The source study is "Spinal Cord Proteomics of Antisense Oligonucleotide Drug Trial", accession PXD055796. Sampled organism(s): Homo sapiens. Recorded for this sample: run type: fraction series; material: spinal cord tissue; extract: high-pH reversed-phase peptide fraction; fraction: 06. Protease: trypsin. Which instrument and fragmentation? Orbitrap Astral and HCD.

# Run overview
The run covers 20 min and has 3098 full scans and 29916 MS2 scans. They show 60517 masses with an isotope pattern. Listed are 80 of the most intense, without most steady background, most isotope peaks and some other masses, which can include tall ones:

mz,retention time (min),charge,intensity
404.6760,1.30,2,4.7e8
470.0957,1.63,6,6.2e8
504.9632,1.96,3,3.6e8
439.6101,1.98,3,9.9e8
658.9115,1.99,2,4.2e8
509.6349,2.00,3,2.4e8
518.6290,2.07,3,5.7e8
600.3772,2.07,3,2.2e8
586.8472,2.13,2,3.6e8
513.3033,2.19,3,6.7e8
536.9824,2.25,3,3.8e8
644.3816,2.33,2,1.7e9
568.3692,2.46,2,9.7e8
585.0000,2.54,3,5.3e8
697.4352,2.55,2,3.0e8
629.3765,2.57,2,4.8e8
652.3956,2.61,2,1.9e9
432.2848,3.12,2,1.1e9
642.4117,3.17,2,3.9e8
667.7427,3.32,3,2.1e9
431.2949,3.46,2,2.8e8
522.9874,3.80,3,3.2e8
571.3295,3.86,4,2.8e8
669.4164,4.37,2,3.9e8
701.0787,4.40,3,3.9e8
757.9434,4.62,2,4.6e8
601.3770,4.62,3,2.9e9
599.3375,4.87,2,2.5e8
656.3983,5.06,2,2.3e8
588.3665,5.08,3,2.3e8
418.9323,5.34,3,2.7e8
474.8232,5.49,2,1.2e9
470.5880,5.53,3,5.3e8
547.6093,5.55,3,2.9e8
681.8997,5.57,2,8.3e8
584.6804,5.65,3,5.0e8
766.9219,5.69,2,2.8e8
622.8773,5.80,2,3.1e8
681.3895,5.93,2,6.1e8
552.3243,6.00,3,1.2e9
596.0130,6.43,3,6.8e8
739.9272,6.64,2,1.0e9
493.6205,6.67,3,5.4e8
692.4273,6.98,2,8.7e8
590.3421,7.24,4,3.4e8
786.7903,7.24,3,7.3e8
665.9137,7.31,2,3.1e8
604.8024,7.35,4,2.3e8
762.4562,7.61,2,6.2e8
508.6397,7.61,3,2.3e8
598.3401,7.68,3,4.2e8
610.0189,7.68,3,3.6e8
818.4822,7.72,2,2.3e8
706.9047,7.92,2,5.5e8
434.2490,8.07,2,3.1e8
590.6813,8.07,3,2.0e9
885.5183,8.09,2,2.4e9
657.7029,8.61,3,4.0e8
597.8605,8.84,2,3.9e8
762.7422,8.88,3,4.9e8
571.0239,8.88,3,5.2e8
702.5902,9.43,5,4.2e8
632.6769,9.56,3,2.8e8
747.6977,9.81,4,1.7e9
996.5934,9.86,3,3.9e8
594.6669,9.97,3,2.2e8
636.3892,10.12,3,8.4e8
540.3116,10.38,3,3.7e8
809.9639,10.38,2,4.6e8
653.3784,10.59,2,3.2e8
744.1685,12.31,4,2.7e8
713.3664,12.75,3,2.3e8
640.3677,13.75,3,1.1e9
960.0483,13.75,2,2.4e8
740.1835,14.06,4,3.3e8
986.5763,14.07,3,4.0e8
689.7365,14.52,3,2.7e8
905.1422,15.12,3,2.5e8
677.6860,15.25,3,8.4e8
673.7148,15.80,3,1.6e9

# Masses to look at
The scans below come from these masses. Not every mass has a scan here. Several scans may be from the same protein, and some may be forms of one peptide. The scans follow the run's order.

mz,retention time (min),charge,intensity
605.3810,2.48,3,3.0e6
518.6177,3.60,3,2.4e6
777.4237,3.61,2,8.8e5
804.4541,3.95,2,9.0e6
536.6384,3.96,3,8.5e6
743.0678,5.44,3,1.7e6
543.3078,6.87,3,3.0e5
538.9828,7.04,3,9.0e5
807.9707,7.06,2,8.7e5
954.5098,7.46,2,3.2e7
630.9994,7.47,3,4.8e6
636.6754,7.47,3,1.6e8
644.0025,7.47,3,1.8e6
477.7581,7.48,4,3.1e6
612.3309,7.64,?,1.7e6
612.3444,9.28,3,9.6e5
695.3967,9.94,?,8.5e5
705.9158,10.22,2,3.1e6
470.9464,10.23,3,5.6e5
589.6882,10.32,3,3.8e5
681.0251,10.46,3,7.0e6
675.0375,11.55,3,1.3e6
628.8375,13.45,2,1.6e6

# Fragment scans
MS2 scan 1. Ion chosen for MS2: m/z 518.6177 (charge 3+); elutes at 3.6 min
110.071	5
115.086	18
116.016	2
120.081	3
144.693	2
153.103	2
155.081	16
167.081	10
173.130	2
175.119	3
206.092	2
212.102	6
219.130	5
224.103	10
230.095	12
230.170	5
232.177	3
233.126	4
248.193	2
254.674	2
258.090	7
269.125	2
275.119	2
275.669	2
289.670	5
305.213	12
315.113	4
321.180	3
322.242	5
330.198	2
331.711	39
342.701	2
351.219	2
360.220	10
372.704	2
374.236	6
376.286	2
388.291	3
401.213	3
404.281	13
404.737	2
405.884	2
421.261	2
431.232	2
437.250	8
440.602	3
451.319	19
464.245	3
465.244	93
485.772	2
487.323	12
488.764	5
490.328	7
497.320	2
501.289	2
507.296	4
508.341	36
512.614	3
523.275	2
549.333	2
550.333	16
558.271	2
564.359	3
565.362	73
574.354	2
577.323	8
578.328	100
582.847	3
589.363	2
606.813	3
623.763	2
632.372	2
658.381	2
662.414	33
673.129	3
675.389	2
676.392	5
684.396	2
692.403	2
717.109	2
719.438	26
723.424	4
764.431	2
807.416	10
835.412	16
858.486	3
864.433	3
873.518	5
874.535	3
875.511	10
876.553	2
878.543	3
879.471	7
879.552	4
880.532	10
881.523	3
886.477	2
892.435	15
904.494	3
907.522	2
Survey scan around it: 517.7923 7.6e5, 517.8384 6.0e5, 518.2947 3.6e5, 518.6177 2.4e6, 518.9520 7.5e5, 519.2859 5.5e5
Ion assignments:
| m/z | ion |
|---|---|
| 578.328 | b2 |
| 465.244 | b1 |
| 565.362 | y3 |
| 331.711 | y4(2+) |
| 508.341 | y2 |
| 662.414 | y4 |
| 719.438 | y5 |
| 451.319 | y1 |
| 155.081 | internal-GP |
| 550.333 | a2 |
| 835.412 | b4 |
| 892.435 | b5 |
| 230.095 | internal-PC[+57.0215]-28 |
| 305.213 | tag ion |
| 807.416 | a4 |
| 360.220 | y5(2+) |
| 437.250 | a1 |
| 258.090 | internal-PC[+57.0215] |
| 490.328 | y2-18 |
| 879.471 | y6 |
| 212.102 | internal-GPG |
| 488.764 | y7(2+) |
| 315.113 | internal-PC[+57.0215]G |
| 512.614 | p-18(3+) |
| 864.433 | a5 |
| 269.125 | internal-GPGG |
| 254.674 | y2(2+) |
Candidate: [+304.2071]-C[+57.0215]LPC[+57.0215]GPGGK[+304.2071]
Certainty: near certain
Other contenders: n/a
From: Oxytocin-neurophysin 1 (OXT, P01178) (or a close relative)

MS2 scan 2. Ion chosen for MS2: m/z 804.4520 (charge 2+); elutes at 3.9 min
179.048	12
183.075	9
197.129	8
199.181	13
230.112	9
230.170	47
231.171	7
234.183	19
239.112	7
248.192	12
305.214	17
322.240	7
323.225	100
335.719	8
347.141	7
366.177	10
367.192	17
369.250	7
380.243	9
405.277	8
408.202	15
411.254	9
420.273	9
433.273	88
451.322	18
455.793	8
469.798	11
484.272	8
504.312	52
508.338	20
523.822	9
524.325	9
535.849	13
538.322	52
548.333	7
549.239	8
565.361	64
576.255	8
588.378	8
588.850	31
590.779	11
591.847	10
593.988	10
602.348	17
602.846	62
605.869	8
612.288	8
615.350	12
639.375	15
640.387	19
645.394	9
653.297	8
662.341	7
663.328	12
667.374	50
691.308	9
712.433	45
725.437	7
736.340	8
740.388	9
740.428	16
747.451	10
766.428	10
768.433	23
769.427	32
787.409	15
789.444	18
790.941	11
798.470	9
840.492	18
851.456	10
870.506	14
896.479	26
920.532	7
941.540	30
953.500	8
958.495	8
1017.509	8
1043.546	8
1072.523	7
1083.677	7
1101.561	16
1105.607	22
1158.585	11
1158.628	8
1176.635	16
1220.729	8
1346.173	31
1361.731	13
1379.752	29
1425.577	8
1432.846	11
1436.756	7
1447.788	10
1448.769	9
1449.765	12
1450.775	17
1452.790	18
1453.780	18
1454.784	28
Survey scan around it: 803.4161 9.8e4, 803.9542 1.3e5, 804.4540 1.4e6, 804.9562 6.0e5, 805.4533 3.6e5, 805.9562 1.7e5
Ion assignments:
| m/z | ion |
|---|---|
| 433.273 | b1 |
| 565.361 | y3 |
| 504.312 | b2 |
| 667.374 | b3 |
| 712.433 | y4 |
| 941.540 | y6 |
| 896.479 | b5 |
| 508.338 | y2 |
| 840.492 | y5 |
| 451.322 | y1 |
| 305.214 | tag ion |
| 639.375 | a3 |
| 405.277 | a1 |
| 1043.546 | b6 |
| 548.333 | y3-17 |
Candidate: [+304.2071]-QAYTQFGGK[+304.2071]
Certainty: near certain
Other contenders: n/a
From: Proteasome subunit alpha type-4 (PSMA4, P25789)

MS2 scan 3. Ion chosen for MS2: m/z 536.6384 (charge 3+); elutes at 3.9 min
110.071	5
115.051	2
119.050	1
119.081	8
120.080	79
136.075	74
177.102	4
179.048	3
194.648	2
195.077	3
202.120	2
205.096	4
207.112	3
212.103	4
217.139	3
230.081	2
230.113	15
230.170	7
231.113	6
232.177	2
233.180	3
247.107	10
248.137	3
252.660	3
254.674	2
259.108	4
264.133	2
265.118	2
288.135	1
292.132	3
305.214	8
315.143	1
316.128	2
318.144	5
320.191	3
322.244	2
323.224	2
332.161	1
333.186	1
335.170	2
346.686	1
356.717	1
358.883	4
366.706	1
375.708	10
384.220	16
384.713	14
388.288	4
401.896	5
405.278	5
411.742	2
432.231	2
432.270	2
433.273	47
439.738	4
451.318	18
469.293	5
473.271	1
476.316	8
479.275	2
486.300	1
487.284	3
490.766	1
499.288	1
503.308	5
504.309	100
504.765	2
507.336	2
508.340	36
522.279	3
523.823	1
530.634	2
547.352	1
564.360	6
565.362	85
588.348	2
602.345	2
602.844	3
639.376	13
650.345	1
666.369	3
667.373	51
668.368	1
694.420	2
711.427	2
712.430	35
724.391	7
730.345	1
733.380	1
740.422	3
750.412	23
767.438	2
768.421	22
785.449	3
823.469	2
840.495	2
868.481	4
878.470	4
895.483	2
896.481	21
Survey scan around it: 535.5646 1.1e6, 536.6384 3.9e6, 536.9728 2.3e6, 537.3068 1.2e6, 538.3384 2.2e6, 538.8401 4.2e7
The same neutral mass as scan 2, at another charge and at about the same time. Recurring here: scan 2's b2, b3, b5, y1, y2, y3, y4 and y5.
Ion assignments:
| m/z | ion |
|---|---|
| 504.309 | b2 |
| 565.362 | y3 |
| 120.080 | F immonium |
| 136.075 | Y immonium |
| 667.373 | b3 |
| 433.273 | b1 |
| 508.340 | y2 |
| 712.430 | y4 |
| 750.412 | b4-18 |
| 768.421 | b4 |
| 896.481 | b5 |
| 451.318 | y1 |
| 230.113 | internal-TQ |
| 639.376 | a3 |
| 247.107 | internal-YT-18 |
| 305.214 | tag ion |
| 476.316 | a2 |
| 405.278 | a1 |
| 177.102 | internal-FG-28 |
| 205.096 | internal-FG |
| 868.481 | a5 |
| 212.103 | internal-TQ-18 |
| 878.470 | b5-18 |
| 487.284 | b2-17 |
| 740.422 | a4 |
| 823.469 | y5-17 |
| 265.118 | internal-YT |
| 840.495 | y5 |
| 254.674 | y2(2+) |
| 530.634 | p-18(3+) |
| 115.051 | internal-GG |
| 694.420 | y4-18 |
| 202.120 | internal-TQ-28 |
| 547.352 | y3-18 |
| 356.717 | y4(2+) |
| 650.345 | b3-17 |
| 486.300 | b2-18 |
Candidate: [+304.2071]-QAYTQFGGK[+304.2071]
Certainty: near certain
Other contenders: n/a
From: Proteasome subunit alpha type-4 (PSMA4, P25789)

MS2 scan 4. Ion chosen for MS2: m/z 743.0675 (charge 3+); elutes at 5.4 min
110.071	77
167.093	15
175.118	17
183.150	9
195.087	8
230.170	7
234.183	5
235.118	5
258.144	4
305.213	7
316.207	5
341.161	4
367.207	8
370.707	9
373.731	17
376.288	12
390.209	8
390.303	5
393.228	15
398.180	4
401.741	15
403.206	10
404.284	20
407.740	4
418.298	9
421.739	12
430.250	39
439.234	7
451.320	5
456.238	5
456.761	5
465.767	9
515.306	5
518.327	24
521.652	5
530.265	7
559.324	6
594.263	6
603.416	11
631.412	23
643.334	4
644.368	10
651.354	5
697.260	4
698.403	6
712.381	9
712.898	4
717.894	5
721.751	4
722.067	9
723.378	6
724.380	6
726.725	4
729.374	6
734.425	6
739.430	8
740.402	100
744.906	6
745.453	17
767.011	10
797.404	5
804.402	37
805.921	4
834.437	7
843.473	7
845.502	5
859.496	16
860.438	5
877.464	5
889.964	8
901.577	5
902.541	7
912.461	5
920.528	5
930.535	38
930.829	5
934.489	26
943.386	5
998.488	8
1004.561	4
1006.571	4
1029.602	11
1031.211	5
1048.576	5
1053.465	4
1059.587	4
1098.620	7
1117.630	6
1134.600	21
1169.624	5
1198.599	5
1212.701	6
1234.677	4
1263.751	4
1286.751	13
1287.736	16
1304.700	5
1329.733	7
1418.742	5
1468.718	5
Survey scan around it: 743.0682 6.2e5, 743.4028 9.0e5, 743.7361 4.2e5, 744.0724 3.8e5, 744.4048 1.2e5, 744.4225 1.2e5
Ion assignments:
| m/z | ion |
|---|---|
| 740.402 | y8-64 |
| 110.071 | H immonium |
| 930.535 | b7 |
| 804.402 | y8 |
| 934.489 | y10-64 |
| 518.327 | b2 |
| 631.412 | b3 |
| 1134.600 | y12-64 |
| 404.284 | b1 |
| 175.118 | y1 |
| 745.453 | b4 |
| 859.496 | b6 |
| 1286.751 | b11 |
| 376.288 | a1 |
| 1029.602 | b8 |
| 603.416 | a3 |
| 998.488 | y10 |
| 390.209 | y4 |
| 530.265 | y6-64 |
| 902.541 | a7 |
| 305.213 | tag ion |
| 1098.620 | b9-18 |
| 1212.701 | b10-17 |
| 594.263 | y6 |
| 1304.700 | y14-64 |
| 1418.742 | y16-64 |
| 877.464 | y9-64 |
| 1198.599 | y12 |
| 912.461 | y19(2+) |
| 258.144 | internal-AVS |
Candidate: [+304.2071]-VNINGGAVSLGHPIGM[+15.9949]SGAR
Certainty: near certain
Other contenders: n/a
From: Acetyl-CoA acetyltransferase, mitochondrial (ACAT1, P24752)

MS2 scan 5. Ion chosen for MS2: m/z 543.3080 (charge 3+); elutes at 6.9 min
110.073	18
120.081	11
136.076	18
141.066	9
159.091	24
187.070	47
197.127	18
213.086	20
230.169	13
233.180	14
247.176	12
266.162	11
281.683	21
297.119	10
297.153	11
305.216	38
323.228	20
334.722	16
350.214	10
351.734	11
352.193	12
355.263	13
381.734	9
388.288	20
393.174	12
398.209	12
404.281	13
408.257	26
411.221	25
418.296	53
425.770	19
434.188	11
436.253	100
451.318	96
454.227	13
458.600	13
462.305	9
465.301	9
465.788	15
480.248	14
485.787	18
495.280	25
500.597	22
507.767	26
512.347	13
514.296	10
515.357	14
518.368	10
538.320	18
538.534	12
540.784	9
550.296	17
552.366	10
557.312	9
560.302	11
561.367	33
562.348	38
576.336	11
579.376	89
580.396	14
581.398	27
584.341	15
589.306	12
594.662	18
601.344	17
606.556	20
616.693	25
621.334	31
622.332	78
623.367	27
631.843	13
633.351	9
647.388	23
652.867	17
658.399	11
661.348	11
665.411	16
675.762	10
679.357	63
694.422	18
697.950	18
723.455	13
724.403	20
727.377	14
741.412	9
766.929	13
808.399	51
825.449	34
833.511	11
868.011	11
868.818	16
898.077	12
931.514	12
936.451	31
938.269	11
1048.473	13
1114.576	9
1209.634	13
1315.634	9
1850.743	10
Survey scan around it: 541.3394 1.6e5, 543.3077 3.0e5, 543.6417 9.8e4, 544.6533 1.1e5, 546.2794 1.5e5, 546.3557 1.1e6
Ion assignments:
| m/z | ion |
|---|---|
| 436.253 | b1 |
| 451.318 | y1 |
| 579.376 | y2 |
| 622.332 | b2 |
| 679.357 | b3 |
| 808.399 | b4 |
| 305.216 | tag ion |
| 562.348 | y2-17 |
| 561.367 | y2-18 |
| 936.451 | b5 |
| 408.257 | a1 |
| 495.280 | y6-17(2+) |
| 159.091 | W immonium |
| 281.683 | y2-17(2+) |
| 661.348 | b3-18 |
Candidate: [+304.2071]-MWGEQLQK[+304.2071]
Certainty: near certain
Other contenders: n/a
From: Synaptojanin-2 (SYNJ2, O15056)

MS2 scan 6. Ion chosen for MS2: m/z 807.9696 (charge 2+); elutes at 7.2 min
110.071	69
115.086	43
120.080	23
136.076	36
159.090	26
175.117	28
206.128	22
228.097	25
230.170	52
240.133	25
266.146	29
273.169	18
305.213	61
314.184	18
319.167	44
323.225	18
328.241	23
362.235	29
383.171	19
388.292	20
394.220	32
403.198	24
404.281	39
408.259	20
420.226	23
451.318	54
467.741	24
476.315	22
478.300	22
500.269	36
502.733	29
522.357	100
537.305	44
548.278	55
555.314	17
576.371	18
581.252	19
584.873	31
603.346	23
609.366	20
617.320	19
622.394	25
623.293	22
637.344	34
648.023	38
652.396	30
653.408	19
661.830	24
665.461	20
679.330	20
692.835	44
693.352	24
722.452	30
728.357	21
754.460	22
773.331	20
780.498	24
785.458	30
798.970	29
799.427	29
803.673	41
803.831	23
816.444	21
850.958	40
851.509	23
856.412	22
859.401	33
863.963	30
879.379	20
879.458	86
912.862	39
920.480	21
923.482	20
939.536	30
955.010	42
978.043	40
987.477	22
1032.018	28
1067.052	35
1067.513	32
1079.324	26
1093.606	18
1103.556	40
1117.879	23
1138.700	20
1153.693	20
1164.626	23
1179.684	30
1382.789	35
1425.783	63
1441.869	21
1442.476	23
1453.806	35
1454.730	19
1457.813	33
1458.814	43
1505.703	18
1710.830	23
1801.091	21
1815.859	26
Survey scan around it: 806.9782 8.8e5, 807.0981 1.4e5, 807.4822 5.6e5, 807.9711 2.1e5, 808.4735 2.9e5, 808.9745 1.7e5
Ion assignments:
| m/z | ion |
|---|---|
| 522.357 | y2 |
| 879.458 | b5 |
| 305.213 | tag ion |
| 451.318 | y1 |
| 537.305 | b2 |
| 1179.684 | y8 |
| 798.970 | p-18(2+) |
| 622.394 | a3 |
| 851.509 | y5 |
| 1164.626 | b8 |
| 408.259 | a1 |
| 1093.606 | b7 |
Candidate: [+304.2071]-MTLNDTLAK[+304.2071]
Certainty: near certain
Other contenders: n/a
From: Uveal autoantigen with coiled-coil domains and ankyrin repeats (UACA, Q9BZF9)

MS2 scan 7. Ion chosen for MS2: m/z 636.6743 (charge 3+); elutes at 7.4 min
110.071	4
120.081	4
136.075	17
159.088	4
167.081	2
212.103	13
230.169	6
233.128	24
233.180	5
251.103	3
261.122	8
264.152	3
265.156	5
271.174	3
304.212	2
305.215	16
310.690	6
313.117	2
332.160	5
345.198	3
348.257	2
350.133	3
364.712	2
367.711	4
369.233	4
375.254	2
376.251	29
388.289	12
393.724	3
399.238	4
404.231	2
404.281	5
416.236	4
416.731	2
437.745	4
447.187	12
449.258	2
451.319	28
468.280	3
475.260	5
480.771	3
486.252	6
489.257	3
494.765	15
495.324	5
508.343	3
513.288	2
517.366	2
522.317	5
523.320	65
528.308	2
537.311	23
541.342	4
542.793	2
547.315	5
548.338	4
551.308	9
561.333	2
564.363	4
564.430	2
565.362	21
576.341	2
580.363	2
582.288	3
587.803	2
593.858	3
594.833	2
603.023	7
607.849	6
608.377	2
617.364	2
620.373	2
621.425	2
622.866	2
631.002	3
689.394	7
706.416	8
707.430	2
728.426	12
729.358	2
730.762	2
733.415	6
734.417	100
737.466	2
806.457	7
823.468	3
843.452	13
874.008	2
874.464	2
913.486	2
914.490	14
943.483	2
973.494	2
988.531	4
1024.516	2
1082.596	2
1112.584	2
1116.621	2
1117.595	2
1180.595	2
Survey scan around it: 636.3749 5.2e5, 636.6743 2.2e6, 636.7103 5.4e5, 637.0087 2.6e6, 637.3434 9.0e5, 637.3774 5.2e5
Ion assignments:
| m/z | ion |
|---|---|
| 734.417 | b4 |
| 523.320 | b2 |
| 376.251 | b1 |
| 451.319 | y1 |
| 233.128 | internal-PY-28 |
| 565.362 | y2 |
| 136.075 | Y immonium |
| 305.215 | tag ion |
| 914.490 | y5 |
| 212.103 | internal-PN |
| 843.452 | y4 |
| 447.187 | internal-PYAD |
| 728.426 | y3 |
| 261.122 | internal-PY |
| 706.416 | a4 |
| 495.324 | a2 |
| 332.160 | internal-PYA |
| 120.081 | F immonium |
| 548.338 | y2-17 |
| 350.133 | internal-YAD |
| 631.002 | p-17(3+) |
| 364.712 | y3(2+) |
| 587.803 | y7(2+) |
| 620.373 | b3 |
| 1180.595 | b8 |
| 348.257 | a1 |
Candidate: [+304.2071]-AFPNPYADYNK[+304.2071]
Certainty: near certain
Other contenders: n/a
From: Glutathione S-transferase LANCL1 (LANCL1, O43813)

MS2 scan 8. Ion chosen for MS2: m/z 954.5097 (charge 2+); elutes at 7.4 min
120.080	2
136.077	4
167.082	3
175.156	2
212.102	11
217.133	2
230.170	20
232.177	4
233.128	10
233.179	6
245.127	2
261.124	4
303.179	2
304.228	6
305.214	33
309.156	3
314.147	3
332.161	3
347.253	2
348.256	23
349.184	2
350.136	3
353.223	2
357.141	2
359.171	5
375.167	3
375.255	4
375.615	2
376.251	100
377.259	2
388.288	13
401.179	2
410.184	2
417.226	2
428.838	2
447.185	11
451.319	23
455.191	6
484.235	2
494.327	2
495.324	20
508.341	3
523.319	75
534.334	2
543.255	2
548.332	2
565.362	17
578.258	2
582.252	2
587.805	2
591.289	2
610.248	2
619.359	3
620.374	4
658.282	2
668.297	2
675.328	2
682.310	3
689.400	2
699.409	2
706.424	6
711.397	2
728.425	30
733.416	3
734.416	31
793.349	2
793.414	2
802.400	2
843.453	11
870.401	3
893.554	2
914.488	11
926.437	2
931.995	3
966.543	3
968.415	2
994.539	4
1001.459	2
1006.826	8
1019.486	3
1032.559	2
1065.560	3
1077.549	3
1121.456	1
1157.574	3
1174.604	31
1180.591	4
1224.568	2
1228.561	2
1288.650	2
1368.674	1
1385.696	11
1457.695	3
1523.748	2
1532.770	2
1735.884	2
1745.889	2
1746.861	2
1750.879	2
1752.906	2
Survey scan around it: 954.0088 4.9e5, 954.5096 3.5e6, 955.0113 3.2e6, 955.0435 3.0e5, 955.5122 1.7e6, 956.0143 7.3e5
Same neutral mass as scan 7, at another charge and at about the same time. Recurring here: scan 7's b4, b8, y1, y2, y3, y4, y5 and y7(2+).
Ion assignments:
| m/z | ion |
|---|---|
| 376.251 | b1 |
| 523.319 | b2 |
| 305.214 | tag ion |
| 734.416 | b4 |
| 1174.604 | y7 |
| 728.425 | y3 |
| 348.256 | a1 |
| 451.319 | y1 |
| 495.324 | a2 |
| 565.362 | y2 |
| 212.102 | internal-PN |
| 843.453 | y4 |
| 914.488 | y5 |
| 1385.696 | y9 |
| 447.185 | internal-PYAD |
| 233.128 | internal-PY-28 |
| 706.424 | a4 |
| 359.171 | internal-FPN |
| 136.077 | Y immonium |
| 994.539 | b6 |
| 620.374 | b3 |
| 261.124 | internal-PY |
| 1180.591 | b8 |
| 309.156 | internal-PNP |
| 1157.574 | y7-17 |
| 1065.560 | b7 |
| 332.161 | internal-PYA |
| 375.167 | internal-NPY |
| 1077.549 | y6 |
| 350.136 | internal-YAD |
| 1457.695 | b10 |
| 548.332 | y2-17 |
| 658.282 | internal-PNPYAD |
| 587.805 | y7(2+) |
| 1288.650 | y8 |
| 245.127 | internal-FP |
| 543.255 | internal-PNPYA |
| 217.133 | internal-FP-28 |
| 120.080 | F immonium |
| 610.248 | internal-PYADY |
| 711.397 | y3-17 |
| 1532.770 | y10 |
| 1368.674 | y9-17 |
Candidate: [+304.2071]-AFPNPYADYNK[+304.2071]
Certainty: near certain
Other contenders: n/a
From: Glutathione S-transferase LANCL1 (LANCL1, O43813)

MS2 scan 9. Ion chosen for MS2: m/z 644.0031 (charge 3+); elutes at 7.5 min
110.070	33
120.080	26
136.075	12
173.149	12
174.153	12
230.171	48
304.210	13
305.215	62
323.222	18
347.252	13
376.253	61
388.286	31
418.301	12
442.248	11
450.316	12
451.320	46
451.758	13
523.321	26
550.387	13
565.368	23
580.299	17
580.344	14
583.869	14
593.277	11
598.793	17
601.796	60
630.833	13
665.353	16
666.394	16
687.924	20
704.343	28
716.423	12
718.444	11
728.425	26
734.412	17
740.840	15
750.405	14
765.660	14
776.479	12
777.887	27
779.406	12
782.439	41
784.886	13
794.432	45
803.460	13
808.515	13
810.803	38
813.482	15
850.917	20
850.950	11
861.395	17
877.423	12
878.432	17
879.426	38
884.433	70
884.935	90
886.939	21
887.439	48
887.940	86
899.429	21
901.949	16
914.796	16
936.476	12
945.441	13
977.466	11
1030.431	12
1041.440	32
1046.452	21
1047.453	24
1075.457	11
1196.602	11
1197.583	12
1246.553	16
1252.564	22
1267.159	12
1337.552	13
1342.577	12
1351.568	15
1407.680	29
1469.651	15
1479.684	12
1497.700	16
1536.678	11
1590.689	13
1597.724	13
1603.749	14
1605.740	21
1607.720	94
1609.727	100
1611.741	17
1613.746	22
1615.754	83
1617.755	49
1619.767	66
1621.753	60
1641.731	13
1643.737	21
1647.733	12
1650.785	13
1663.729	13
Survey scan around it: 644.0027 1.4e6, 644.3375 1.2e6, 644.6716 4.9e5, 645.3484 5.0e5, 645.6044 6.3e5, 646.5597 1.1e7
Ion assignments:
| m/z | ion |
|---|---|
| 305.215 | tag ion |
| 376.253 | b1 |
| 451.320 | y1 |
| 1407.680 | y9 |
| 704.343 | y9(2+) |
| 777.887 | y10(2+) |
| 523.321 | b2 |
| 728.425 | y3 |
| 120.080 | F immonium |
| 565.368 | y2 |
| 598.793 | y7(2+) |
| 734.412 | b4 |
| 936.476 | y5 |
| 136.075 | Y immonium |
| 1479.684 | b10 |
| 1196.602 | y7 |
Candidate: [+304.2071]-AFPNPYADYNK[+304.2071] plus a sodium ion in place of a proton (+21.982 Da), site not determined
Certainty: toss-up
Other contenders: n/a
From: Glutathione S-transferase LANCL1 (LANCL1, O43813), if the peptide is right

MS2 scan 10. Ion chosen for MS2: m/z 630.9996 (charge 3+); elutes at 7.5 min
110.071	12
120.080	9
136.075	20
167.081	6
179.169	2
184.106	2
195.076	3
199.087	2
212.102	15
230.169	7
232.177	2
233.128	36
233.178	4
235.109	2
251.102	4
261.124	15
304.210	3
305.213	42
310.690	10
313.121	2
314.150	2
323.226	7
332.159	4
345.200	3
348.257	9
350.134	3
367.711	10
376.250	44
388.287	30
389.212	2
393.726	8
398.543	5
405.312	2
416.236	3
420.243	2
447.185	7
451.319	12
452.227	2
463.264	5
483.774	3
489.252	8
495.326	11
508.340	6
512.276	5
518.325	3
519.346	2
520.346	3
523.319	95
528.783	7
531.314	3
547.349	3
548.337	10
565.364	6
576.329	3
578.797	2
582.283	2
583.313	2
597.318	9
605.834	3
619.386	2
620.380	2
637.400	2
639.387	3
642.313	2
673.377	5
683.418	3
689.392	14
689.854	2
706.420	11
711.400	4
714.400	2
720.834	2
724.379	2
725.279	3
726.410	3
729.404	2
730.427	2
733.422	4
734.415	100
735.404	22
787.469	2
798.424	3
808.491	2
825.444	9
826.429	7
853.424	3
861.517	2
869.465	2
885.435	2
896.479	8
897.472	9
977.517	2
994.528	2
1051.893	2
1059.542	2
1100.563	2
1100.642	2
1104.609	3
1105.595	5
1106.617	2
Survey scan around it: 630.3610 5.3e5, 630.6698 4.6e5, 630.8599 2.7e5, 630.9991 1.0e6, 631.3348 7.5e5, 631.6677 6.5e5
Against scan 7, the neutral mass is about 17.02 Da lighter. Recurring here: that scan's b1, b2, b3, b4 and y1. Shifted by that mass: scan 7's y2 to 548.337, y3 to 711.400, y4 to 826.429, y5 to 897.472.
Ion assignments:
| m/z | ion |
|---|---|
| 734.415 | b4 |
| 523.319 | b2 |
| 376.250 | b1 |
| 305.213 | tag ion |
| 233.128 | internal-PY-28 |
| 136.075 | Y immonium |
| 212.102 | internal-PN |
| 261.124 | internal-PY |
| 451.319 | y1 |
| 495.326 | a2 |
| 706.420 | a4 |
| 548.337 | y2 |
| 120.080 | F immonium |
| 348.257 | a1 |
| 897.472 | y5 |
| 447.185 | internal-PYAD |
| 826.429 | y4 |
| 332.159 | internal-PYA |
| 711.400 | y3 |
| 350.134 | internal-YAD |
| 531.314 | y2-17 |
| 235.109 | internal-YA |
| 184.106 | internal-PN-28 |
| 620.380 | b3 |
| 977.517 | b6-17 |
| 994.528 | b6 |
Candidate: [+304.2071]-AFPNPYADYN[-17.0265]K[+304.2071]
Certainty: toss-up
Other contenders: n/a
From: Glutathione S-transferase LANCL1 (LANCL1, O43813), if the peptide is right

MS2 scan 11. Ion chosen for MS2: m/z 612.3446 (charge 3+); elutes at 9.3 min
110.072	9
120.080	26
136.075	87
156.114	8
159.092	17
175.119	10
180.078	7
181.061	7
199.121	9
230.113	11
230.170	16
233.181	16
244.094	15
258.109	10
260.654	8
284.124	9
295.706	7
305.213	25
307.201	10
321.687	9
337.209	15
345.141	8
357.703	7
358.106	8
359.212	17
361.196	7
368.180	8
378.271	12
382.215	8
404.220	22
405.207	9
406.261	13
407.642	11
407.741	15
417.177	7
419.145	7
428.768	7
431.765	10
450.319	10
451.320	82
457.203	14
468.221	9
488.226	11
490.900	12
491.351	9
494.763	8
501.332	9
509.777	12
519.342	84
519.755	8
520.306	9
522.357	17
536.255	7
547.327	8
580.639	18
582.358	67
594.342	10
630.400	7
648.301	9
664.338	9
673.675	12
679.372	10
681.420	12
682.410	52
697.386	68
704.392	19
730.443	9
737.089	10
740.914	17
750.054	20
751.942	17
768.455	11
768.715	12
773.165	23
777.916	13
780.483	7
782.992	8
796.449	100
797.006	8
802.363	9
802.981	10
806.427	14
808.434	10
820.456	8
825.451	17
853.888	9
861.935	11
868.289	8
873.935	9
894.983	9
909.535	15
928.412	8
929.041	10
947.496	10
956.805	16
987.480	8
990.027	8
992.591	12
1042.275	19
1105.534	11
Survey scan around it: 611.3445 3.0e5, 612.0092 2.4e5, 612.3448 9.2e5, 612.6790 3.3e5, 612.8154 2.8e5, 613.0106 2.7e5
Ion assignments:
| m/z | ion |
|---|---|
| 796.449 | b4 |
| 136.075 | Y immonium |
| 519.342 | b2 |
| 451.320 | y1 |
| 697.386 | y3 |
| 582.358 | y2 |
| 682.410 | b3 |
| 305.213 | tag ion |
| 404.220 | y4-18(2+) |
| 825.451 | y4 |
| 244.094 | internal-QD |
| 909.535 | b5 |
| 406.261 | b1 |
| 378.271 | a1 |
| 230.113 | internal-TQ |
| 768.455 | a4 |
| 679.372 | y3-18 |
| 491.351 | a2 |
| 501.332 | b2-18 |
| 345.141 | internal-TQD |
Candidate: [+304.2071]-TLYNLTQDMK[+304.2071]
Certainty: near certain
Other contenders: n/a
From: Glutathione S-transferase LANCL1 (LANCL1, O43813)

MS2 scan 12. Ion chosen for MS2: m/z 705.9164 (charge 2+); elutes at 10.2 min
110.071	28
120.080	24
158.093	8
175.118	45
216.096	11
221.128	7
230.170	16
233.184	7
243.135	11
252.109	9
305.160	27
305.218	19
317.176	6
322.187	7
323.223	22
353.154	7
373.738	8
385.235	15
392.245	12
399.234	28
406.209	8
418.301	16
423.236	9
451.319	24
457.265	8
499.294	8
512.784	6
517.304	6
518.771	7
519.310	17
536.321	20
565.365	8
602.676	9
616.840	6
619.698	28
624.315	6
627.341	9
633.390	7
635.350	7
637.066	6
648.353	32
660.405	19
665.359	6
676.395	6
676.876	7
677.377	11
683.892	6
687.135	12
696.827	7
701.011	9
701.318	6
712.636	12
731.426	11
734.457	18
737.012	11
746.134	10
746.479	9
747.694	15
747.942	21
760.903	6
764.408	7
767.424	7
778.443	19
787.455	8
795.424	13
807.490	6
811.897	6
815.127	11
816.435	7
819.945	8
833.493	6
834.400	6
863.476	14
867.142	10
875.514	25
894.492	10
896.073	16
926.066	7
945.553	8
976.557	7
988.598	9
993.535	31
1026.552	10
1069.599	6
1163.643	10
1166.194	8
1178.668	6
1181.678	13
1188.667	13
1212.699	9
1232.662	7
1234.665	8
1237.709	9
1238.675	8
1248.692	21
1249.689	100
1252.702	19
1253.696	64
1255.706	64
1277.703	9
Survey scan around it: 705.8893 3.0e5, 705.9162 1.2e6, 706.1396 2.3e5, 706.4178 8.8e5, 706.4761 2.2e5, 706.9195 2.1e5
Ion assignments:
| m/z | ion |
|---|---|
| 175.118 | y1 |
| 993.535 | y8 |
| 305.160 | y2-17 |
| 875.514 | b5 |
| 120.080 | F immonium |
| 536.321 | y4 |
| 778.443 | y6 |
| 418.301 | b1 |
| 988.598 | b6 |
| 746.479 | b4 |
| 423.236 | y3 |
| 158.093 | y1-17 |
| 406.209 | y3-17 |
| 322.187 | y2 |
| 633.390 | b3 |
| 665.359 | y5 |
Candidate: [+304.2071]-LSQLEITFR
Certainty: near certain
Other contenders: n/a
From: ATP-binding cassette sub-family E member 1 (ABCE1, P61221)

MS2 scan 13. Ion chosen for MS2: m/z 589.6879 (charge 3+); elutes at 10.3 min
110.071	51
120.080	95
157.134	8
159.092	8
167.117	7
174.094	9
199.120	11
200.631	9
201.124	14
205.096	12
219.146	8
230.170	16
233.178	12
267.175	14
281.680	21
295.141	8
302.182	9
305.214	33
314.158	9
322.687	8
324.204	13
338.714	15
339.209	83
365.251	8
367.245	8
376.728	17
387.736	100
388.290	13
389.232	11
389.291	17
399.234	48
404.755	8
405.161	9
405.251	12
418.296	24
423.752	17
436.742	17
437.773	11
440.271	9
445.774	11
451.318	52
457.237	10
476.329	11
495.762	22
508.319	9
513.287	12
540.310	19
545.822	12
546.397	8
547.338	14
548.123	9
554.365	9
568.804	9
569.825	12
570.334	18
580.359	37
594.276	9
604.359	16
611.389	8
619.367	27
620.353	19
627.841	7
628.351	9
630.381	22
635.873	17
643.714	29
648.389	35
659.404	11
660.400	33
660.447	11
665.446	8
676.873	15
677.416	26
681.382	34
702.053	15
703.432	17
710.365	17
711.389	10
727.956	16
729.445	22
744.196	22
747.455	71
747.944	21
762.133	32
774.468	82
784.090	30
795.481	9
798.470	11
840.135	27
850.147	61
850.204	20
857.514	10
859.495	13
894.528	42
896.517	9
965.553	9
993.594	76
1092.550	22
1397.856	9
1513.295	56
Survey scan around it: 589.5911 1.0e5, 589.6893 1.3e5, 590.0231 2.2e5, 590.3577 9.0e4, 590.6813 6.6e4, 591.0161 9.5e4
Ion assignments:
| m/z | ion |
|---|---|
| 387.736 | y4(2+) |
| 120.080 | F immonium |
| 339.209 | y3(2+) |
| 774.468 | y4 |
| 993.594 | b6 |
| 747.455 | b4 |
| 451.318 | y1 |
| 894.528 | b5 |
| 580.359 | y2 |
| 648.389 | b3 |
| 305.214 | tag ion |
| 677.416 | y3 |
| 418.296 | b1 |
| 729.445 | b4-18 |
| 630.381 | b3-18 |
| 281.680 | y2-18(2+) |
| 547.338 | b2 |
| 659.404 | y3-18 |
Candidate: [+304.2071]-LETVFVPPEK[+304.2071]
Certainty: near certain
Other contenders: n/a
From: Uveal autoantigen with coiled-coil domains and ankyrin repeats (UACA, Q9BZF9)

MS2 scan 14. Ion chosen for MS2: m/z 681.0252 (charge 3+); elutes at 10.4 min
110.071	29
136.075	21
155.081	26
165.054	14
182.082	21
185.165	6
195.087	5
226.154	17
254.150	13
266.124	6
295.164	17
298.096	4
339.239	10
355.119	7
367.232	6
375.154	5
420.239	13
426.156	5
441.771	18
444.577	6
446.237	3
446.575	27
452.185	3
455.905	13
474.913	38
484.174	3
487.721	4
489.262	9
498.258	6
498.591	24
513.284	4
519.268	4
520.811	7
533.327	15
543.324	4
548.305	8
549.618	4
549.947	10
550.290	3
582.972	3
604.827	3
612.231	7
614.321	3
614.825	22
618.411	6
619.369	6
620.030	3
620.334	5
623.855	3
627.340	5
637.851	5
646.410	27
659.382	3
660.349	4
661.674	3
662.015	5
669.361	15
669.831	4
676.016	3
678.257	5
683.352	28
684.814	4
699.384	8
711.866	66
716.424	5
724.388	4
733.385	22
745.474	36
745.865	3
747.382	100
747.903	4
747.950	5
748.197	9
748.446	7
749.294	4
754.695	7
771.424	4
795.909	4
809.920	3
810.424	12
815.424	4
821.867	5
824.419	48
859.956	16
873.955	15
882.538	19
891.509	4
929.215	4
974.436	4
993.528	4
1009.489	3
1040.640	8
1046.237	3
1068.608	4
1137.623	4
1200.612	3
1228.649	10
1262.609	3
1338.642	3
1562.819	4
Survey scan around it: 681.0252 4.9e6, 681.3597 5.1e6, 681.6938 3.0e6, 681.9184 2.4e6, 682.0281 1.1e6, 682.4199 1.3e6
Ion assignments:
| m/z | ion |
|---|---|
| 747.382 | b10(2+) |
| 711.866 | b9(2+) |
| 824.419 | b12(2+) |
| 745.474 | b4 |
| 110.071 | H immonium |
| 683.352 | b8(2+) |
| 646.410 | b3 |
| 155.081 | internal-PG |
| 614.825 | b7(2+) |
| 182.082 | y1 |
| 136.075 | Y immonium |
| 882.538 | b5 |
| 441.771 | b5(2+) |
| 295.164 | y2 |
| 533.327 | b2 |
| 873.955 | b13(2+) |
| 254.150 | internal-PGV |
| 420.239 | b1 |
| 1228.649 | b7 |
| 548.305 | y5 |
| 355.119 | internal-C[+57.0215]HG |
| 618.411 | a3 |
| 266.124 | internal-HGA |
| 367.232 | internal-PGVI |
| 426.156 | internal-C[+57.0215]HGA |
| 195.087 | internal-HG |
| 1068.608 | b6 |
| 298.096 | internal-C[+57.0215]H |
| 795.909 | b11(2+) |
| 484.174 | internal-HWC[+57.0215] |
Candidate: [+304.2071]-DLLVHWC[+57.0215]HGAPGVIY
Certainty: near certain
Other contenders: n/a
From: Glutathione S-transferase LANCL1 (LANCL1, O43813)

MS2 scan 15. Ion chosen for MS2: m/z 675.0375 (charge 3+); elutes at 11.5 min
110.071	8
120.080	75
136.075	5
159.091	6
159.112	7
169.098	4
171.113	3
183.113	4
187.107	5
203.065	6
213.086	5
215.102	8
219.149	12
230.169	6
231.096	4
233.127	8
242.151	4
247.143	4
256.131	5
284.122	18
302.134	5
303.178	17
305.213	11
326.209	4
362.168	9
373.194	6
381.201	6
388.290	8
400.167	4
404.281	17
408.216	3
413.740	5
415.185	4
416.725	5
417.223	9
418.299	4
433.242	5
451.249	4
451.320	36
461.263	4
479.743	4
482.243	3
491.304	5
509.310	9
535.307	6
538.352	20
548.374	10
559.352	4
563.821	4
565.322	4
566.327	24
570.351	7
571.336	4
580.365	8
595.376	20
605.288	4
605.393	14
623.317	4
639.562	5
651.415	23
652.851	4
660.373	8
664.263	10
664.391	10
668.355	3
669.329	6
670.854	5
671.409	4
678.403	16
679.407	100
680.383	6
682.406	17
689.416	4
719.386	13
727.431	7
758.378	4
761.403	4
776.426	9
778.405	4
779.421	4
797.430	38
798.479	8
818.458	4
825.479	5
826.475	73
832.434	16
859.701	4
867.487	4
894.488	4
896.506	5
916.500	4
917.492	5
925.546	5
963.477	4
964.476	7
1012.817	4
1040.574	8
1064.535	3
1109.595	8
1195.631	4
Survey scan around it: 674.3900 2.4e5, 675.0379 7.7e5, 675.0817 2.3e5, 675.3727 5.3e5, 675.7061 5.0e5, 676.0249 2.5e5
Ion assignments:
| m/z | ion |
|---|---|
| 679.407 | b4 |
| 120.080 | F immonium |
| 826.475 | b5 |
| 797.430 | y5 |
| 451.320 | y1 |
| 566.327 | b3 |
| 651.415 | a4 |
| 595.376 | y3 |
| 538.352 | y2 |
| 284.122 | internal-VDS-18 |
| 682.406 | y4 |
| 219.149 | internal-FV-28 |
| 305.213 | tag ion |
| 664.391 | y4-18 |
| 362.168 | internal-FVD |
| 509.310 | b2 |
| 798.479 | a5 |
| 1109.595 | b8-18 |
| 215.102 | internal-VD |
| 1040.574 | b7 |
| 159.112 | internal-SV-28 |
| 203.065 | internal-DS |
| 925.546 | b6 |
| 187.107 | internal-SV |
| 302.134 | internal-VDS |
| 896.506 | y6 |
| 247.143 | internal-FV |
| 779.421 | y5-18 |
| 169.098 | internal-SV-18 |
| 171.113 | internal-GI |
Candidate: [+304.2071]-GFGIFVDSVDSGSK[+304.2071]
Certainty: near certain
Other contenders: n/a
From: Rap guanine nucleotide exchange factor 2 (RAPGEF2, Q9Y4G8)

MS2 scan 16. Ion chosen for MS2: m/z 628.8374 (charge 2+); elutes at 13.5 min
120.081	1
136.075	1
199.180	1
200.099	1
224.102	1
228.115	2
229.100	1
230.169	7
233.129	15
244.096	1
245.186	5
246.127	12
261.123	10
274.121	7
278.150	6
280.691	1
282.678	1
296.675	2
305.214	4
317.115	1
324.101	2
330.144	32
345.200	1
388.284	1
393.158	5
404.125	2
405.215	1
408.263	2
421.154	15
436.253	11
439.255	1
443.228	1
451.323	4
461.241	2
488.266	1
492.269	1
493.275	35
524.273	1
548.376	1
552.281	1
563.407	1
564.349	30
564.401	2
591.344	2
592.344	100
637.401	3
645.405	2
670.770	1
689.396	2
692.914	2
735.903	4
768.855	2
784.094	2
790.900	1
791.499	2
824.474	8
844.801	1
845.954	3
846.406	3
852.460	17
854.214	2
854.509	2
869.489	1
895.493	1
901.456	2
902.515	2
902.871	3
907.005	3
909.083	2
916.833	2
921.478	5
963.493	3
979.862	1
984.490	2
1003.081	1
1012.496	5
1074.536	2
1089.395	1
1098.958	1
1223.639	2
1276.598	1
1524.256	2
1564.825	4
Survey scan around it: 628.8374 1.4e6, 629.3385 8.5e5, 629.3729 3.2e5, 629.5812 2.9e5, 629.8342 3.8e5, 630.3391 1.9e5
Ion assignments:
| m/z | ion |
|---|---|
| 592.344 | b3 |
| 493.275 | b2 |
| 564.349 | a3 |
| 852.460 | b5 |
| 233.129 | internal-PY-28 |
| 421.154 | internal-PYC[+57.0215] |
| 246.127 | internal-C[+57.0215]I-28 |
| 436.253 | b1 |
| 261.123 | internal-PY |
| 274.121 | internal-C[+57.0215]I |
| 245.186 | y2 |
| 1012.496 | b6 |
| 305.214 | tag ion |
| 324.101 | internal-YC[+57.0215] |
| 408.263 | a1 |
| 984.490 | a6 |
| 689.396 | b4 |
| 405.215 | y3 |
| 136.075 | Y immonium |
Candidate: [+304.2071]-MGVPYC[+57.0215]II
Certainty: near certain
Other contenders: n/a
From: Large ribosomal subunit protein eL8 (RPL7A, P62424)

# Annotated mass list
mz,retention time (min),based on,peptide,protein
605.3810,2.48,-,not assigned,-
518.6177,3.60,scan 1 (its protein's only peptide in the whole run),[+304.2071]-C[+57.0215]LPC[+57.0215]GPGGK[+304.2071],OXT (or a close relative) (rests on one peptide)
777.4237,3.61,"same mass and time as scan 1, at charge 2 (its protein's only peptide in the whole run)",[+304.2071]-C[+57.0215]LPC[+57.0215]GPGGK[+304.2071],OXT (or a close relative) (rests on one peptide)
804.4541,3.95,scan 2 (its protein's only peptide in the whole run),[+304.2071]-QAYTQFGGK[+304.2071],PSMA4 (rests on one peptide)
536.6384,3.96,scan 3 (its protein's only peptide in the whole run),[+304.2071]-QAYTQFGGK[+304.2071],PSMA4 (rests on one peptide)
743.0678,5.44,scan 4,[+304.2071]-VNINGGAVSLGHPIGM[+15.9949]SGAR,ACAT1
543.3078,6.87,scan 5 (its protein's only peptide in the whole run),[+304.2071]-MWGEQLQK[+304.2071],SYNJ2 (rests on one peptide)
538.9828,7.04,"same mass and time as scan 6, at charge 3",[+304.2071]-MTLNDTLAK[+304.2071],UACA
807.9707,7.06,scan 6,[+304.2071]-MTLNDTLAK[+304.2071],UACA
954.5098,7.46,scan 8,[+304.2071]-AFPNPYADYNK[+304.2071],LANCL1
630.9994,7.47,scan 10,[+304.2071]-AFPNPYADYN[-17.0265]K[+304.2071] (uncertain),"LANCL1, if the peptide is right"
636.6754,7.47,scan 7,[+304.2071]-AFPNPYADYNK[+304.2071],LANCL1
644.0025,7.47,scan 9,"[+304.2071]-AFPNPYADYNK[+304.2071] plus a sodium ion in place of a proton (+21.982 Da), site not determined (only a guess)","LANCL1, if the peptide is right"
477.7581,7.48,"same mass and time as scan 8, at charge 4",[+304.2071]-AFPNPYADYNK[+304.2071],LANCL1
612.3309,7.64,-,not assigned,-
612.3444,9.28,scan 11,[+304.2071]-TLYNLTQDMK[+304.2071],LANCL1
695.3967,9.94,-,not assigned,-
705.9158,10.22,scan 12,[+304.2071]-LSQLEITFR,ABCE1
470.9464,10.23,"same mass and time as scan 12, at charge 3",[+304.2071]-LSQLEITFR,ABCE1
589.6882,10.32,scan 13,[+304.2071]-LETVFVPPEK[+304.2071],UACA
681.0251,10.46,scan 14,[+304.2071]-DLLVHWC[+57.0215]HGAPGVIY,LANCL1
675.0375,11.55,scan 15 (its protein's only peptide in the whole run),[+304.2071]-GFGIFVDSVDSGSK[+304.2071],RAPGEF2 (rests on one peptide)
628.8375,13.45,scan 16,[+304.2071]-MGVPYC[+57.0215]II,RPL7A

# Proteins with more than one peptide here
- Scans 6 and 13: 2 peptides of Uveal autoantigen with coiled-coil domains and ankyrin repeats (UACA, Q9BZF9). These scans cover residues 799-808 and 870-878 of its 1416 residues.
- Scans 7, 8, 11 and 14: 3 peptides of Glutathione S-transferase LANCL1 (LANCL1, O43813). These scans cover residues 5-15, 270-284 and 334-343 of its 399 residues. Scans 9 and 10 may belong here too.